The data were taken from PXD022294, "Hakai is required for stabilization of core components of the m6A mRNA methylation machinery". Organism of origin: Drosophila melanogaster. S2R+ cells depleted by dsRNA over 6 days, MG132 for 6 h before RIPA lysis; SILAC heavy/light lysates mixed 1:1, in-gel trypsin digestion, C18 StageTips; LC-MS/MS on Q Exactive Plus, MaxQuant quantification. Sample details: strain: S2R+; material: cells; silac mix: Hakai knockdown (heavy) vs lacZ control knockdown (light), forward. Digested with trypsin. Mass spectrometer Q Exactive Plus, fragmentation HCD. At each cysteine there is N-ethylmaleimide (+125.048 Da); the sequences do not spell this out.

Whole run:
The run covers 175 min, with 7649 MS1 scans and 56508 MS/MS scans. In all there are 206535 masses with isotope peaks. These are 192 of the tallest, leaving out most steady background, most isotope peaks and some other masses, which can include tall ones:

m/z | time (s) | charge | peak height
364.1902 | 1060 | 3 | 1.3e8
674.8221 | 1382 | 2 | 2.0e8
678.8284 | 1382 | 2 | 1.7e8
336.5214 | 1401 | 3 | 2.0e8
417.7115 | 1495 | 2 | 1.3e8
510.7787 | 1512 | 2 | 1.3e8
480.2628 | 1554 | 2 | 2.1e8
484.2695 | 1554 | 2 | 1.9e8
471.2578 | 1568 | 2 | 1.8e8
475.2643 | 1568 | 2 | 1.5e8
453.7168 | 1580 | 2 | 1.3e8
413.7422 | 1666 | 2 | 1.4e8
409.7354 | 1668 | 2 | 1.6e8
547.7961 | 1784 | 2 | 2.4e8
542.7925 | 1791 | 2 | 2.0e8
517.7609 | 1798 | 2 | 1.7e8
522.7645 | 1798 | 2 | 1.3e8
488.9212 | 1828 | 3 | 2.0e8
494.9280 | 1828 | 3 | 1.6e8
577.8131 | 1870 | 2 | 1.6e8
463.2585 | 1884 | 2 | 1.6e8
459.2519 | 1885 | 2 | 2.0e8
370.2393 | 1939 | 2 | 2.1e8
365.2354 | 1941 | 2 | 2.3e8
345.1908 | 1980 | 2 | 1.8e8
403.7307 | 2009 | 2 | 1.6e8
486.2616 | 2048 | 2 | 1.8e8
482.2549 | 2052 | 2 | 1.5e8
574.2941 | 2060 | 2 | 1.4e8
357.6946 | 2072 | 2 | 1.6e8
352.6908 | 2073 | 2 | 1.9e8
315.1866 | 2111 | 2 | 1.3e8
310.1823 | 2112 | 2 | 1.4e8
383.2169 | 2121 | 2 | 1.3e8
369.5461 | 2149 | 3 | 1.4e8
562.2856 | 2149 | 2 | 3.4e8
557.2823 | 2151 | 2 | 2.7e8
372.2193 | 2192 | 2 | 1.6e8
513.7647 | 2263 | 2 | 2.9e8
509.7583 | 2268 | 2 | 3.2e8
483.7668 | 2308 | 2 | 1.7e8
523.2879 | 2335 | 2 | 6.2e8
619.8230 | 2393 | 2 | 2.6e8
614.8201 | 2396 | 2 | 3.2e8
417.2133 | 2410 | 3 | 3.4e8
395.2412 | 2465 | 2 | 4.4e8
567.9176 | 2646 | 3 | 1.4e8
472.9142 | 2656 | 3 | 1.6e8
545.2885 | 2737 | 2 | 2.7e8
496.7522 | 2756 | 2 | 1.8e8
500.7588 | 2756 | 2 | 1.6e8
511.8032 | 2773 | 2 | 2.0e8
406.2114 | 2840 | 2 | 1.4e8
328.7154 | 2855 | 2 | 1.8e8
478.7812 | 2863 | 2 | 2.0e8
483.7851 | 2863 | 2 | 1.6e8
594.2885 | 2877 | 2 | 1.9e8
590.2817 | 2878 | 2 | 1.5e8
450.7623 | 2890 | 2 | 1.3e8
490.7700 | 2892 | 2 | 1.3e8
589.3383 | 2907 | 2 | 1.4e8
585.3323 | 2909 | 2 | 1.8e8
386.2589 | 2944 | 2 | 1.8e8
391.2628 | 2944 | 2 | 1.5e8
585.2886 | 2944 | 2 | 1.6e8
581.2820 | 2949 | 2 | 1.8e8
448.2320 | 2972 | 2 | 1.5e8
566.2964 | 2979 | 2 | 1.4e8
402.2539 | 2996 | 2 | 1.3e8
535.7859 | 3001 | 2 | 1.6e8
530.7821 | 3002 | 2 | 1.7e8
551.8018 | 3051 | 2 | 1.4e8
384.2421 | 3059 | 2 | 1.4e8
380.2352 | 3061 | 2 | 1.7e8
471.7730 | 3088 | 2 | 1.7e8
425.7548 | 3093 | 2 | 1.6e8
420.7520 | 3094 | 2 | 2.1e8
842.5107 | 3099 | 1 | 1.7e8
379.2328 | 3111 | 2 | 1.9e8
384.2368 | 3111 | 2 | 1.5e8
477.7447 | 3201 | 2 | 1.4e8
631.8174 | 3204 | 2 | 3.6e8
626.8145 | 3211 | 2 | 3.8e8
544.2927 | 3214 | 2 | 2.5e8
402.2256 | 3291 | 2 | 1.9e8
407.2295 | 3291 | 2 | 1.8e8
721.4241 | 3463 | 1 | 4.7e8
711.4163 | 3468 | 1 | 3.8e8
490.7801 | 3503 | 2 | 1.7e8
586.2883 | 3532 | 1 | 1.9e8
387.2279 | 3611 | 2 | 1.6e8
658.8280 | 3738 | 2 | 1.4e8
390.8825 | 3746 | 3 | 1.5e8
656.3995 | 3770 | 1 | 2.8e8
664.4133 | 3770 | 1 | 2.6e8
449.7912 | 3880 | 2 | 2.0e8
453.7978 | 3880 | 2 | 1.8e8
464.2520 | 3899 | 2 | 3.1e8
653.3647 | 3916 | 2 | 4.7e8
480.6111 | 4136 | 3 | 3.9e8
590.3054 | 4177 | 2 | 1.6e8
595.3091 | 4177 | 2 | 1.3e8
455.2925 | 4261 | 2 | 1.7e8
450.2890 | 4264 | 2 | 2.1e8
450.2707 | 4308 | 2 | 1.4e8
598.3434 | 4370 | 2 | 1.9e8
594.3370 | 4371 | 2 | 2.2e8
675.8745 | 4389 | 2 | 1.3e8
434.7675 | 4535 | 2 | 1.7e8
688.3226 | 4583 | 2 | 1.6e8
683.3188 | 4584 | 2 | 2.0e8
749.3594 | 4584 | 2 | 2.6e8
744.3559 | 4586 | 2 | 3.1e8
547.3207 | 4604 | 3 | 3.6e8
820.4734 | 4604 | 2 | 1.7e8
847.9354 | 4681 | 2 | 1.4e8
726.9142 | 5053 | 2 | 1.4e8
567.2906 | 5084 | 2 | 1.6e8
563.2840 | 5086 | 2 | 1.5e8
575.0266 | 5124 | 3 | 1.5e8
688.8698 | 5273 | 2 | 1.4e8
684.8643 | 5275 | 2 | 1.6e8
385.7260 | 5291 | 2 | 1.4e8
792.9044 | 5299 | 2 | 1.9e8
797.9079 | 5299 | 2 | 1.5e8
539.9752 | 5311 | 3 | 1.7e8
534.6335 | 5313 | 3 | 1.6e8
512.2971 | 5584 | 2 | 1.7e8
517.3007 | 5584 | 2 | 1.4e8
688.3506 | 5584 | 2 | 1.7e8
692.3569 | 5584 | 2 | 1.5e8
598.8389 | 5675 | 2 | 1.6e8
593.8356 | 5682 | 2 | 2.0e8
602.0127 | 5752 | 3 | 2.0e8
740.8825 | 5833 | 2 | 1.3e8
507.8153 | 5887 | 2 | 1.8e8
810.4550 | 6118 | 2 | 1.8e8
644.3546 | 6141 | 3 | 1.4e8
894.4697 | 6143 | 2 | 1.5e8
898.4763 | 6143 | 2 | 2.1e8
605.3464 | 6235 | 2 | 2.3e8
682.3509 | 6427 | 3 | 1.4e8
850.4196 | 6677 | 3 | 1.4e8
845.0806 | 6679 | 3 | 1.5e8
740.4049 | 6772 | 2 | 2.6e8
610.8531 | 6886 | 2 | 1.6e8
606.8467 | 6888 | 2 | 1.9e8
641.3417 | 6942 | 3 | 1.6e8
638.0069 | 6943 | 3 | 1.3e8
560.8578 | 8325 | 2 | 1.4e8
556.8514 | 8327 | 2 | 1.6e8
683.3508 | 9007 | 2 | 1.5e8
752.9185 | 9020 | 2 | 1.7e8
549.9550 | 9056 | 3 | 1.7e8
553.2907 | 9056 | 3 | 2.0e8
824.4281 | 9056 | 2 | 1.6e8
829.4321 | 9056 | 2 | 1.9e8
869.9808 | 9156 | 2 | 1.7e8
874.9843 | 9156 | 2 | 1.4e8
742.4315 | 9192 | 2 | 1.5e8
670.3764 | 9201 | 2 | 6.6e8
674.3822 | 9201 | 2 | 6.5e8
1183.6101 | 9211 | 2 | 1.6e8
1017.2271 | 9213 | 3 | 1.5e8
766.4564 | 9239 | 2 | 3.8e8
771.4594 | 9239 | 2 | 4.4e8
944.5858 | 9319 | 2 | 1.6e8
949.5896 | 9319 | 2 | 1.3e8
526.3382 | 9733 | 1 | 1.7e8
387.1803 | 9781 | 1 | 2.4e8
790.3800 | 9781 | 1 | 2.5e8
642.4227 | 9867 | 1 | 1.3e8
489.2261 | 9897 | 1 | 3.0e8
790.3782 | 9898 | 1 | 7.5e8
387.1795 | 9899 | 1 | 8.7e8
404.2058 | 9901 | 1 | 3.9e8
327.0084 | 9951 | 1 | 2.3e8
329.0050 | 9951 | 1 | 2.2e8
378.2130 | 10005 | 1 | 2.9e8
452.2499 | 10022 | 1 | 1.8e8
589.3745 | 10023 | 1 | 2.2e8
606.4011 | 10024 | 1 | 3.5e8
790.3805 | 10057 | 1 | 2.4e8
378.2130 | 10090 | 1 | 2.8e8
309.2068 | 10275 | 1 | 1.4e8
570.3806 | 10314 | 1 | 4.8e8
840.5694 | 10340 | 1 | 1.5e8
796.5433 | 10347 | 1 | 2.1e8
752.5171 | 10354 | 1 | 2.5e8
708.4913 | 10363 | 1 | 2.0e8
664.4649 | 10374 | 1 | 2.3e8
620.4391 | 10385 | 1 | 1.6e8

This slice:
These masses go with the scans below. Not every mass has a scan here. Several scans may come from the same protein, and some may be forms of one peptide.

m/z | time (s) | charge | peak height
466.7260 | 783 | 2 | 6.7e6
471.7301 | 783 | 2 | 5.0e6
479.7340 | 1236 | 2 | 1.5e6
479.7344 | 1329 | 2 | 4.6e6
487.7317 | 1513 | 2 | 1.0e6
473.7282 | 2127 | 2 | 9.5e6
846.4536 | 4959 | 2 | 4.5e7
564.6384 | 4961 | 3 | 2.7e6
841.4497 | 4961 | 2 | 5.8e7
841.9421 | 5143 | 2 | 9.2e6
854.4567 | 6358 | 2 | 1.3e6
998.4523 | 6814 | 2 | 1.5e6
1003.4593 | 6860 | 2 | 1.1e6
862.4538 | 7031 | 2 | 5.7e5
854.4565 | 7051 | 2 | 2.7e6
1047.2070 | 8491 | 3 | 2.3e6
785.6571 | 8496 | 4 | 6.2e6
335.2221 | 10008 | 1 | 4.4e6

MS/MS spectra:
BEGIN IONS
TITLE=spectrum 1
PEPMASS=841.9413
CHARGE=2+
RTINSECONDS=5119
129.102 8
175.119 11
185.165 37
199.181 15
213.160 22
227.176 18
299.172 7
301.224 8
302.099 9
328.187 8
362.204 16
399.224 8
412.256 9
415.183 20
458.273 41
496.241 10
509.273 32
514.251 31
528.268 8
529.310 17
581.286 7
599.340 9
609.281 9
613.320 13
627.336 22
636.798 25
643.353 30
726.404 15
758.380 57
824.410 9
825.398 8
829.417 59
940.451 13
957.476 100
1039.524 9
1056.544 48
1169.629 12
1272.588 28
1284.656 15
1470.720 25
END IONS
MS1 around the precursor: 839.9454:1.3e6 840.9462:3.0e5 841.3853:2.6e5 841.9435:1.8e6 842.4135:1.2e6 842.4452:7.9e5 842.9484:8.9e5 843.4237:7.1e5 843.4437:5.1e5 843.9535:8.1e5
ID: VIGEDLVQAN[Deamidated]NAPSVR
Match confidence: 0.95
From: Dipeptidase B, isoform A (Dip-B, Q9VFQ9)
Peaks accounted for: y1 (175.12), a2 (185.17), b2 (213.16), internal VQA (299.17), internal GED (302.10), internal DLV (328.19), b4 (399.22), internal LVQA (412.26), internal IGED (415.18), y4 (458.27), b5-H2O (496.24), b5 (514.25), y5 (529.31), a6 (599.34), b6 (627.34), y6 (643.35), b7 (726.40), y7 (758.38), y8 (829.42), y9-NH3 (940.45), y9 (957.48), y10-NH3 (1039.52), y10 (1056.54), y11 (1169.63), y12 (1284.66), y14 (1470.72)

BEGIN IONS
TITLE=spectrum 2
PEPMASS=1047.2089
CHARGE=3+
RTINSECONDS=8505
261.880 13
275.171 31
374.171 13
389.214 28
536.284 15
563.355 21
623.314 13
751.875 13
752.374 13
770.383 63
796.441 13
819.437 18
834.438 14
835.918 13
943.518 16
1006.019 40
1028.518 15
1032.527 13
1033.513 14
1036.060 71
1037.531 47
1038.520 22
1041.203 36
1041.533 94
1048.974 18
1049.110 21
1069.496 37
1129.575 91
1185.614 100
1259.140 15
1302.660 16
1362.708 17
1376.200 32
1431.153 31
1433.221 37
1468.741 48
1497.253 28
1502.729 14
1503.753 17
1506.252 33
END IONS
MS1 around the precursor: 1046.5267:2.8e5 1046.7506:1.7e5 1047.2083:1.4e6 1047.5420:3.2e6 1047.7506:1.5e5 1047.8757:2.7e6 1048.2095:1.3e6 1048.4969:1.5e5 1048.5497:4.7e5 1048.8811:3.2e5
ID: RLQAAGQAFGEPFEVSILRPSDFSFNAGK
Match confidence: 0.90
From: Dipeptidase B, isoform A (Dip-B, Q9VFQ9)
Peaks accounted for: y3 (275.17), internal EPF (374.17), y4 (389.21), y5 (536.28), y6 (623.31), b14²⁺ (751.88), y7-H2O (752.37), y7 (770.38), b8 (796.44), y15²⁺ (819.44), b16-H2O²⁺ (835.92), b9 (943.52), y18²⁺ (1006.02), b19²⁺ (1036.06), precursor-H2O³⁺ (1041.20), precursor-NH3³⁺ (1041.53), y10 (1069.50), b11 (1129.58), b22²⁺ (1185.61), b23²⁺ (1259.14), b24²⁺ (1302.66), b25²⁺ (1376.20), b26²⁺ (1433.22), b27²⁺ (1468.74), b28²⁺ (1497.25), b14 (1502.73)

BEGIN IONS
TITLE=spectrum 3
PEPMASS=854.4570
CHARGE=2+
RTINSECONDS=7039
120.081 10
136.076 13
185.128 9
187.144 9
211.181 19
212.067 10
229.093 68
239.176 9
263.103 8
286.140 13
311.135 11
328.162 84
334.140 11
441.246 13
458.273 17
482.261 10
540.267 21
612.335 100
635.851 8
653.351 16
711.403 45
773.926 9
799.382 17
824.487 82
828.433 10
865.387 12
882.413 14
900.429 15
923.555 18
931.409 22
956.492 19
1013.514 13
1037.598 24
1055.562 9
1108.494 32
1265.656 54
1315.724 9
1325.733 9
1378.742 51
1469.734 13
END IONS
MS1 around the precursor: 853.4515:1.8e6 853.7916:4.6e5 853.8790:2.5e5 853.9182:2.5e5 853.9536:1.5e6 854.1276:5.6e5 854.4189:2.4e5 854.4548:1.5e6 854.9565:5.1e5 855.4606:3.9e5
ID: [Delta:H(2)C(2)]-VIGEDLVQANNAPSVR
Match confidence: 0.40
From: Dipeptidase B, isoform A (Dip-B, Q9VFQ9), if the peptide is right
Peaks accounted for: a2 (211.18), b2 (239.18), y4-NH3 (441.25), y4 (458.27), b5 (540.27), b6 (653.35), y8 (828.43), y9 (956.49), y10 (1055.56), y12-H2O (1265.66), y14 (1469.73)

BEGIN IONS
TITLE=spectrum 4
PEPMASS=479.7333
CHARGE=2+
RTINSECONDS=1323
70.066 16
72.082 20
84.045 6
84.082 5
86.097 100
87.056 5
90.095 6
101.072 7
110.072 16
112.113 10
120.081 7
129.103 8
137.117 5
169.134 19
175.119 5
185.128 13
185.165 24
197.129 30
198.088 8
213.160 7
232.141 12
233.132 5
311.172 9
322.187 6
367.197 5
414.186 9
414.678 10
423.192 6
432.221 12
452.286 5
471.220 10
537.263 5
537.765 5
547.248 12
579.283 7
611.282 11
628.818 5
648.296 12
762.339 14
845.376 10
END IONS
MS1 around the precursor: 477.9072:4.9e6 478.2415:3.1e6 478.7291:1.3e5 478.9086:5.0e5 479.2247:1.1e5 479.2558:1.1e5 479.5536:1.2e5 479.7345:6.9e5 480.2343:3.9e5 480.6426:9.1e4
ID: no confident match

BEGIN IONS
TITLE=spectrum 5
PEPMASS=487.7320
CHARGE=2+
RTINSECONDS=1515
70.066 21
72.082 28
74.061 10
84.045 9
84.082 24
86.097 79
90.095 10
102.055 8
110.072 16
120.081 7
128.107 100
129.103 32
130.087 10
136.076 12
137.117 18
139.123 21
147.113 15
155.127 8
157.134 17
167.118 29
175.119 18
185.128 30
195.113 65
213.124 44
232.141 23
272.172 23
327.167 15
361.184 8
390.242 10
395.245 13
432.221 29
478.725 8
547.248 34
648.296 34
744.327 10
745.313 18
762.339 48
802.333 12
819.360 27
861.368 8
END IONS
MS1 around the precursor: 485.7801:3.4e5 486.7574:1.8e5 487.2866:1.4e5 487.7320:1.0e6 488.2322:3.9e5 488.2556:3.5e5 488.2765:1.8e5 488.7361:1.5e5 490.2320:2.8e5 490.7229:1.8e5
ID: [Acetyl]-IGNTDAEGR
Match confidence: 0.85
From: Dipeptidase B, isoform A (Dip-B, Q9VFQ9)
Peaks accounted for: immonium T (74.06), immonium E-H2O (84.05), immonium L/I (86.10), immonium E (102.06), a1 (128.11), y1 (175.12), a2 (185.13), b2-H2O (195.11), b2 (213.12), y2 (232.14), b3 (327.17), y3 (361.18), y4 (432.22), precursor-H2O²⁺ (478.73), y5 (547.25), y6 (648.30), y7-H2O (744.33), y7-NH3 (745.31), y7 (762.34), y8-NH3 (802.33), y8 (819.36)

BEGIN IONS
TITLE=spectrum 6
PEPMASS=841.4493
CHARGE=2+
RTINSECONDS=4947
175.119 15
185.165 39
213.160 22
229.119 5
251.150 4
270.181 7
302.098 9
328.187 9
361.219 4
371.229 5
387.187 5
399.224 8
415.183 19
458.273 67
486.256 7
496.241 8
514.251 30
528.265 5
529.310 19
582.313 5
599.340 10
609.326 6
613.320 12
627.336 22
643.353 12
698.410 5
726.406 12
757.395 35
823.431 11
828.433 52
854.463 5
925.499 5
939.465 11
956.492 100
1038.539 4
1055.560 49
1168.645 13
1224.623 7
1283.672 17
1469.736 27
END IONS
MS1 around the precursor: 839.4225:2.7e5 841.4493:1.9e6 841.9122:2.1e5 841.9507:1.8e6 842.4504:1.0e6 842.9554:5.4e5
Relative to scan 1, this peptide measures about 0.98 Da lighter. The peaks in common include that scan's b4, b5, b6, b7, y1, y4, y5 and y6. Shifted by that mass: that scan's y7 to 757.40, y8 to 828.43, y9 to 956.49, y10 to 1055.56, y11 to 1168.65.
ID: VIGEDLVQANNAPSVR
Match confidence: 0.99
From: Dipeptidase B, isoform A (Dip-B, Q9VFQ9)
Peaks accounted for: y1 (175.12), a2 (185.17), b2 (213.16), internal DL (229.12), b3 (270.18), internal GED (302.10), internal DLV (328.19), y3 (361.22), a4 (371.23), b4 (399.22), internal IGED (415.18), y4 (458.27), a5 (486.26), b5-H2O (496.24), b5 (514.25), y5 (529.31), a6 (599.34), b6-H2O (609.33), b6 (627.34), y6 (643.35), a7 (698.41), b7 (726.41), y7 (757.40), y8 (828.43), b8 (854.46), b9 (925.50), y9-NH3 (939.47), y9 (956.49), y10-NH3 (1038.54), y10 (1055.56), y11 (1168.65), b12 (1224.62), y12 (1283.67), y14 (1469.74)

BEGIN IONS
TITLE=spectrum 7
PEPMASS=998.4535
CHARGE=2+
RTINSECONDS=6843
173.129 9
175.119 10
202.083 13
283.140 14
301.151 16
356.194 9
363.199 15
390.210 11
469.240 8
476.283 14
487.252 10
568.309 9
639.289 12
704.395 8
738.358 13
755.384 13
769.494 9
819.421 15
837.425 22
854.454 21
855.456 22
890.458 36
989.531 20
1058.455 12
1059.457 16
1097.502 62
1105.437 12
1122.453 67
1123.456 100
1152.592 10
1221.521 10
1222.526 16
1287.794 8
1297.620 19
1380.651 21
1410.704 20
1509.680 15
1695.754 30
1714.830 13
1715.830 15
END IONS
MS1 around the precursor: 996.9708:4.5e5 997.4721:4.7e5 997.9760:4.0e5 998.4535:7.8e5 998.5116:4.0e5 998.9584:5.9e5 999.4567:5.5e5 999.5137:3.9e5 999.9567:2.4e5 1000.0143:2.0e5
ID: NSVGEECYVADEVITSR
Match confidence: 0.99
From: Dipeptidase B, isoform A (Dip-B, Q9VFQ9)
Peaks accounted for: y1 (175.12), b2 (202.08), b3-H2O (283.14), b3 (301.15), y3 (363.20), y4 (476.28), y6 (704.40), y7 (819.42), y8 (890.46), y9 (989.53), y10 (1152.59), y11 (1380.65), y12 (1509.68), y14 (1695.75)
Apparently also in the isolation window: TVTNAVITVPAYFNDSQR (2+, m/z 998.52): y3 (390.21), b5 (487.25), y9 (1097.50), y11 (1297.62), y12 (1410.70)

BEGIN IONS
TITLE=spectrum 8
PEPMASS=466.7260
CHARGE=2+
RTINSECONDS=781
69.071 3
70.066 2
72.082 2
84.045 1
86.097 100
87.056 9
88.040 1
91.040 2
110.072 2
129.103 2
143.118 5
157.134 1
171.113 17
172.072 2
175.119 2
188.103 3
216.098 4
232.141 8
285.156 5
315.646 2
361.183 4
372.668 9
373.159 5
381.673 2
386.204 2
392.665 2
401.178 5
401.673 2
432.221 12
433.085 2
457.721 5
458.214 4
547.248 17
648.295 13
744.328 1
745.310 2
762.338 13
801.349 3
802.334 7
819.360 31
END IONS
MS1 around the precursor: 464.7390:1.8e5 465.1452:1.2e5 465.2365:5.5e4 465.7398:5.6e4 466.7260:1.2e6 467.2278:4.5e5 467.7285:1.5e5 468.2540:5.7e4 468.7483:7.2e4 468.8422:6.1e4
Compared with scan 5, the neutral mass is about 42.01 Da lighter. The peaks in common include scan 5's y1, y2, y3, y4, y5, y6, y7 and y8. Shifted by that mass: that scan's b2 to 171.11, b3 to 285.16.
ID: IGNTDAEGR
Match confidence: 0.99
From: Dipeptidase B, isoform A (Dip-B, Q9VFQ9)
Peaks accounted for: immonium E-H2O (84.05), immonium L/I (86.10), immonium N (87.06), immonium D (88.04), a2 (143.12), b2 (171.11), internal GN (172.07), y1 (175.12), internal NT-CO (188.10), internal NT (216.10), y2 (232.14), b3 (285.16), y6-H2O²⁺ (315.65), y3 (361.18), y7-H2O²⁺ (372.67), y7-NH3²⁺ (373.16), y7²⁺ (381.67), b4 (386.20), y8-H2O²⁺ (401.18), y8-NH3²⁺ (401.67), y4 (432.22), precursor-H2O²⁺ (457.72), precursor-NH3²⁺ (458.21), y5 (547.25), y6 (648.30), y7-H2O (744.33), y7-NH3 (745.31), y7 (762.34), y8-H2O (801.35), y8-NH3 (802.33), y8 (819.36)

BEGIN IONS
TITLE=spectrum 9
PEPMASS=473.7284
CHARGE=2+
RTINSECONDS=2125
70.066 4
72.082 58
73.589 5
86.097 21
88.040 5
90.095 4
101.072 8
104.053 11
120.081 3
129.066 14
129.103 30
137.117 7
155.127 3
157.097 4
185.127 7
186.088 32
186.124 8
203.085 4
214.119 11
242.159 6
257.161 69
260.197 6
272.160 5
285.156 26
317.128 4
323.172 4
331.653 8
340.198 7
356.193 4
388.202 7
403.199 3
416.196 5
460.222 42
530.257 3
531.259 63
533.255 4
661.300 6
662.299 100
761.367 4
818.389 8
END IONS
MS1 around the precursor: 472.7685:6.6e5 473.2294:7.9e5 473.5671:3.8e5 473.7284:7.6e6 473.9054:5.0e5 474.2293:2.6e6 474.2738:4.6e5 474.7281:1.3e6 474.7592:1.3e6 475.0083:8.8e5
ID: AGGVMAGMSR[Label:13C(6)15N(4)]
Match confidence: 0.99
From: Dipeptidase B, isoform A (Dip-B, Q9VFQ9)
Peaks accounted for: immonium V (72.08), a2 (101.07), immonium M (104.05), b2 (129.07), internal GV-CO (129.10), internal GV (157.10), y1 (185.13), b3 (186.09), internal MA (203.09), internal GGV (214.12), a4 (257.16), y2 (272.16), b4 (285.16), y6²⁺ (331.65), a5 (388.20), y3 (403.20), b5 (416.20), y4 (460.22), y5 (531.26), y6 (662.30), y7 (761.37), y8 (818.39)

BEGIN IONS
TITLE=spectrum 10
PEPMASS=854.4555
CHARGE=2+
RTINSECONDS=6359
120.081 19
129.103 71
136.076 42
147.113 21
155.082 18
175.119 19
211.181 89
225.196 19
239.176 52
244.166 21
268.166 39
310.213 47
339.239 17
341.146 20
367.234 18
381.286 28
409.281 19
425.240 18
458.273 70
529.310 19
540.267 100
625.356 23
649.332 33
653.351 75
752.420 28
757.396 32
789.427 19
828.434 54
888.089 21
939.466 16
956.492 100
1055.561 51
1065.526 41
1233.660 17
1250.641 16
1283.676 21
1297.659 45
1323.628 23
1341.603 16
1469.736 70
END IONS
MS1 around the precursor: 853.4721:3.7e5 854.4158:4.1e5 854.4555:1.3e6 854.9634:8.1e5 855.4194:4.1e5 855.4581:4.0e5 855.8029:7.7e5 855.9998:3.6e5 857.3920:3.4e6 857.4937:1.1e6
Against scan 6, this peptide measures about 26.01 Da heavier. The peaks in common include scan 6's y4, y5, y7, y8, y9, y10, y12 and y14. Shifted by that mass: scan 6's b2 to 239.18, b4 to 425.24, b5 to 540.27, b6 to 653.35, b7 to 752.42.
ID: [Delta:H(2)C(2)]-VIGEDLVQANNAPSVR
Match confidence: 0.80
From: Dipeptidase B, isoform A (Dip-B, Q9VFQ9), if the peptide is right
Peaks accounted for: y1 (175.12), a2 (211.18), b2 (239.18), b4 (425.24), y4 (458.27), y5 (529.31), b5 (540.27), a6 (625.36), b6 (653.35), b7 (752.42), y7 (757.40), y8 (828.43), y9-NH3 (939.47), y9 (956.49), y10 (1055.56), b12 (1250.64), y12 (1283.68), y14 (1469.74)

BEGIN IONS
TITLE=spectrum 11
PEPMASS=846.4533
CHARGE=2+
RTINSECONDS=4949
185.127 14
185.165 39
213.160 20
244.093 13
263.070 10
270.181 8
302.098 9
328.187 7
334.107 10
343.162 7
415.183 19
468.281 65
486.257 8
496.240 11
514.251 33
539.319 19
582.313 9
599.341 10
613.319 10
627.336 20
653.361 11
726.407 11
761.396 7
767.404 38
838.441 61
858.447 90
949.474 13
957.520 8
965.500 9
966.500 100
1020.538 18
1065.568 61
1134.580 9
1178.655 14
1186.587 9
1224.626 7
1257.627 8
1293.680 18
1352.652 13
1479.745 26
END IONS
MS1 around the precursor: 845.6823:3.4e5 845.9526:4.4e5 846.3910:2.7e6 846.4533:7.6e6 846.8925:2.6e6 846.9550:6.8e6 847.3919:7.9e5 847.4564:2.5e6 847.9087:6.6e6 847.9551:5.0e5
Compared with scan 6, the neutral mass is about 10.01 Da heavier. The peaks in common include that scan's b2, b3, b5, b6, b7 and b12. Shifted by that mass: scan 6's y1 to 185.13, y4 to 468.28, y5 to 539.32, y6 to 653.36, y7 to 767.40.
ID: VIGEDLVQANNAPSVR[Label:13C(6)15N(4)]
Match confidence: 0.99
From: Dipeptidase B, isoform A (Dip-B, Q9VFQ9)
Peaks accounted for: y1 (185.13), a2 (185.17), b2 (213.16), b3 (270.18), internal GED (302.10), internal DLV (328.19), internal IGED (415.18), y4 (468.28), a5 (486.26), b5-H2O (496.24), b5 (514.25), y5 (539.32), a6 (599.34), b6 (627.34), y6 (653.36), b7 (726.41), y7 (767.40), y8 (838.44), y9-NH3 (949.47), y9 (966.50), y10 (1065.57), y11 (1178.66), b12 (1224.63), y12 (1293.68), y14 (1479.75)

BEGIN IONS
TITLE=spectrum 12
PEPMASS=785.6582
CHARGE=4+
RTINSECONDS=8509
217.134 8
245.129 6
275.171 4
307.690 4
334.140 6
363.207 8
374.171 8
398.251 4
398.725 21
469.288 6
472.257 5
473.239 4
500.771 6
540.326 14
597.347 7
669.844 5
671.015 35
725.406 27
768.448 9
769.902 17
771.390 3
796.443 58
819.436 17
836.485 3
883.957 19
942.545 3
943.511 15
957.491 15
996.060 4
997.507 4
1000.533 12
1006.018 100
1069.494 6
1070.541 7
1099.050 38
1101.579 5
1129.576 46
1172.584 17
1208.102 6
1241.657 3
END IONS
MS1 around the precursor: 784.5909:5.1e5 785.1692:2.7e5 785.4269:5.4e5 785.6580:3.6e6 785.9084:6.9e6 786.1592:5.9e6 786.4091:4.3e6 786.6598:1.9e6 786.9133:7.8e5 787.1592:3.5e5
The same neutral mass as scan 2, at another charge and at about the same time. Shared peaks include that scan's b8, b9, b11, y3, y10, y15²⁺ and y18²⁺.
ID: RLQAAGQAFGEPFEVSILRPSDFSFNAGK
Match confidence: 0.99
From: Dipeptidase B, isoform A (Dip-B, Q9VFQ9)
Peaks accounted for: internal PF-CO (217.13), internal PF (245.13), y3 (275.17), internal FGE (334.14), b7²⁺ (363.21), internal EPF (374.17), b3 (398.25), b8²⁺ (398.73), b4 (469.29), b9²⁺ (472.26), internal PFEV (473.24), b10²⁺ (500.77), b5 (540.33), b6 (597.35), y12²⁺ (669.84), y18³⁺ (671.02), b7 (725.41), a8 (768.45), y14²⁺ (769.90), b8 (796.44), y15²⁺ (819.44), y16²⁺ (883.96), b9 (943.51), y17²⁺ (957.49), y18-NH3²⁺ (997.51), b10 (1000.53), y18²⁺ (1006.02), y10 (1069.49), y19²⁺ (1070.54), y20²⁺ (1099.05), a11 (1101.58), b11 (1129.58), y21²⁺ (1172.58), y22²⁺ (1208.10)

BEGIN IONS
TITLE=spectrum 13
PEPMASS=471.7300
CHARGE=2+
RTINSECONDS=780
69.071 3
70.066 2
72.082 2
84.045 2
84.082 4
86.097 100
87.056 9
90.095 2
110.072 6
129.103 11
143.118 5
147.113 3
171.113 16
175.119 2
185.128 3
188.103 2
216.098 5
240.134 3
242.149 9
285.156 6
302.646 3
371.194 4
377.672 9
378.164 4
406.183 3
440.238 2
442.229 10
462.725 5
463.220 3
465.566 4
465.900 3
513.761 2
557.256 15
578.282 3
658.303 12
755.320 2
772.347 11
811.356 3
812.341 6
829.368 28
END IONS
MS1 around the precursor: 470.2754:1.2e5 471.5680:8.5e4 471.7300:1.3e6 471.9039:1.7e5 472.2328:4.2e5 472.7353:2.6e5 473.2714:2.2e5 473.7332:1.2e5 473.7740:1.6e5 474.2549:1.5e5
Relative to scan 8, the neutral mass is about 10.01 Da heavier. Recurring here: that scan's b2 and b3. Moved by the same mass: that scan's y1 to 185.13, y2 to 242.15, y3 to 371.19, y4 to 442.23, y5 to 557.26.
ID: IGNTDAEGR[Label:13C(6)15N(4)]
Match confidence: 0.99
From: Dipeptidase B, isoform A (Dip-B, Q9VFQ9)
Peaks accounted for: immonium E-H2O (84.05), immonium L/I (86.10), immonium N (87.06), a2 (143.12), b2 (171.11), y1 (185.13), internal NT-CO (188.10), internal NT (216.10), y2 (242.15), b3 (285.16), y3 (371.19), y7-H2O²⁺ (377.67), y7-NH3²⁺ (378.16), y8-H2O²⁺ (406.18), y4 (442.23), precursor-H2O²⁺ (462.73), precursor-NH3²⁺ (463.22), y5 (557.26), y6 (658.30), y7-NH3 (755.32), y7 (772.35), y8-H2O (811.36), y8-NH3 (812.34), y8 (829.37)

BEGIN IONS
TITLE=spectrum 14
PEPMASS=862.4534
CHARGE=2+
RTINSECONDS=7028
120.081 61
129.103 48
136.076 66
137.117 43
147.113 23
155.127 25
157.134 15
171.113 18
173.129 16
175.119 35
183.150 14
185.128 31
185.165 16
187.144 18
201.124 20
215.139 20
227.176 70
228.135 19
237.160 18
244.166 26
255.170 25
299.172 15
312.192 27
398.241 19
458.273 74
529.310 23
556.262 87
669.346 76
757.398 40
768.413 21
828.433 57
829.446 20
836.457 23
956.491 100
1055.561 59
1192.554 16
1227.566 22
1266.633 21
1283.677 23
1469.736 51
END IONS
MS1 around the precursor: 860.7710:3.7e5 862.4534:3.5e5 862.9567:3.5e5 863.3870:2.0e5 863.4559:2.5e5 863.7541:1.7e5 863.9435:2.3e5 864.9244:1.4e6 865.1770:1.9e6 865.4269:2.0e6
Compared with scan 6, the neutral mass is about 42.01 Da heavier. The peaks in common include scan 6's y4, y5, y7, y8, y9, y10, y12 and y14. Shifted by that mass: scan 6's b2 to 255.17, b3 to 312.19, b5 to 556.26, b6 to 669.35, b7 to 768.41.
ID: [Acetyl]-VIGEDLVQANNAPSVR
Match confidence: 0.85
From: Dipeptidase B, isoform A (Dip-B, Q9VFQ9)
Peaks accounted for: internal IG (171.11), y1 (175.12), a2 (227.18), internal VQ (228.14), b2-H2O (237.16), b2 (255.17), internal VQA (299.17), b3 (312.19), y4 (458.27), y5 (529.31), b5 (556.26), b6 (669.35), y7 (757.40), b7 (768.41), y8 (828.43), y9 (956.49), y10 (1055.56), b12 (1266.63), y12 (1283.68), y14 (1469.74)

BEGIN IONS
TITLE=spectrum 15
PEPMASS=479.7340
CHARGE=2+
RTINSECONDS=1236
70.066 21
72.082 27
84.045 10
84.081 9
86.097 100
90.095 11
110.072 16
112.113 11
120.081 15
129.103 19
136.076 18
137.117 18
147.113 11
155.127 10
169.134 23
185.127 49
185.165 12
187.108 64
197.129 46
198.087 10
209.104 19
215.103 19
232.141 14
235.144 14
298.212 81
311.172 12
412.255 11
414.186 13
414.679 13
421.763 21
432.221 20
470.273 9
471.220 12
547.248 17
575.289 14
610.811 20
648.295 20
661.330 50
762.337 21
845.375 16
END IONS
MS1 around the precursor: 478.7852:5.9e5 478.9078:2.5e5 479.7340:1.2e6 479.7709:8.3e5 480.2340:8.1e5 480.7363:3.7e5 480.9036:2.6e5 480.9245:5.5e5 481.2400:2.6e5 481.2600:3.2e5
Against scan 8, the neutral mass is about 26.02 Da heavier. Recurring here: that scan's y2, y4, y5, y6 and y7. Moved by the same mass: scan 8's b2 to 197.13, b3 to 311.17.
ID: [Delta:H(2)C(2)]-IGNTDAEGR
Match confidence: 0.55
From: Dipeptidase B, isoform A (Dip-B, Q9VFQ9), if the peptide is right
Peaks accounted for: immonium E-H2O (84.05), immonium L/I (86.10), a1 (112.11), a2 (169.13), b2 (197.13), y2 (232.14), b3 (311.17), y4 (432.22), precursor-NH3²⁺ (471.22), y5 (547.25), y6 (648.30), y7 (762.34)

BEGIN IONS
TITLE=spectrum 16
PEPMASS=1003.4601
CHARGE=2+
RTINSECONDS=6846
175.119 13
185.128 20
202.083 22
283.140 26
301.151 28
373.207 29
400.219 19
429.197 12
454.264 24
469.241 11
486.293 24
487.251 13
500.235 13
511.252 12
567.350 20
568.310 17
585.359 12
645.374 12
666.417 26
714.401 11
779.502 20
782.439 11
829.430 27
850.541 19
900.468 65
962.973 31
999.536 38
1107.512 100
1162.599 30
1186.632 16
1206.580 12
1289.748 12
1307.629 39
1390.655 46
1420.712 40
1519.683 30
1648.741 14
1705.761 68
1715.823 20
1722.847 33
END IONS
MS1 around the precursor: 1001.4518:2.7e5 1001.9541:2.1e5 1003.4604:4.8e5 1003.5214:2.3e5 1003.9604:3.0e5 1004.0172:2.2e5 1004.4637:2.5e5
Relative to scan 7, this peptide measures about 10.01 Da heavier. Shared peaks include that scan's b2 and b3. Moved by the same mass: scan 7's y1 to 185.13, y3 to 373.21, y4 to 486.29, y6 to 714.40, y7 to 829.43.
ID: NSVGEECYVADEVITSR[Label:13C(6)15N(4)]
Match confidence: 0.99
From: Dipeptidase B, isoform A (Dip-B, Q9VFQ9)
Peaks accounted for: y1 (185.13), b2 (202.08), b3-H2O (283.14), b3 (301.15), y3 (373.21), y4 (486.29), y5-H2O (567.35), y5 (585.36), y6 (714.40), y7 (829.43), y8 (900.47), y9 (999.54), y10 (1162.60), y11 (1390.66), y13 (1648.74), y14 (1705.76)

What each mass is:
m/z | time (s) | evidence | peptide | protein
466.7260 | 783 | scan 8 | IGNTDAEGR | Dip-B
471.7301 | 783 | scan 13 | IGNTDAEGR[Label:13C(6)15N(4)] | Dip-B
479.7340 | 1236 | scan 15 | [Delta:H(2)C(2)]-IGNTDAEGR (uncertain) | Dip-B, if the peptide is right
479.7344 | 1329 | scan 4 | not assigned | -
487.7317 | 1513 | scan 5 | [Acetyl]-IGNTDAEGR | Dip-B
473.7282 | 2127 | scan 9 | AGGVMAGMSR[Label:13C(6)15N(4)] | Dip-B
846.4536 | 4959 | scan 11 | VIGEDLVQANNAPSVR[Label:13C(6)15N(4)] | Dip-B
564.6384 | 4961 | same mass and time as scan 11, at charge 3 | VIGEDLVQANNAPSVR[Label:13C(6)15N(4)] | Dip-B
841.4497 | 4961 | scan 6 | VIGEDLVQANNAPSVR | Dip-B
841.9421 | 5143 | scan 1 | VIGEDLVQAN[Deamidated]NAPSVR | Dip-B
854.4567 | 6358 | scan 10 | [Delta:H(2)C(2)]-VIGEDLVQANNAPSVR (uncertain) | Dip-B, if the peptide is right
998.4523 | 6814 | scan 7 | NSVGEECYVADEVITSR | Dip-B
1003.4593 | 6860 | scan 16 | NSVGEECYVADEVITSR[Label:13C(6)15N(4)] | Dip-B
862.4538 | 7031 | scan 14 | [Acetyl]-VIGEDLVQANNAPSVR | Dip-B
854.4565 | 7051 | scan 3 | [Delta:H(2)C(2)]-VIGEDLVQANNAPSVR (only a guess) | Dip-B, if the peptide is right
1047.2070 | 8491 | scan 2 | RLQAAGQAFGEPFEVSILRPSDFSFNAGK | Dip-B
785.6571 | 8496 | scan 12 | RLQAAGQAFGEPFEVSILRPSDFSFNAGK | Dip-B
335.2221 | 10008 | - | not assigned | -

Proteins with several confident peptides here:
- Scans 1, 2, 5, 6, 7, 8, 9, 11, 12, 13, 14 and 16: 5 peptides of Dipeptidase B, isoform A (Dip-B, Q9VFQ9). These scans cover residues 269-278, 312-328, 335-343 and 402-446 of its 508 residues. Scans 3, 10 and 15 may belong here too.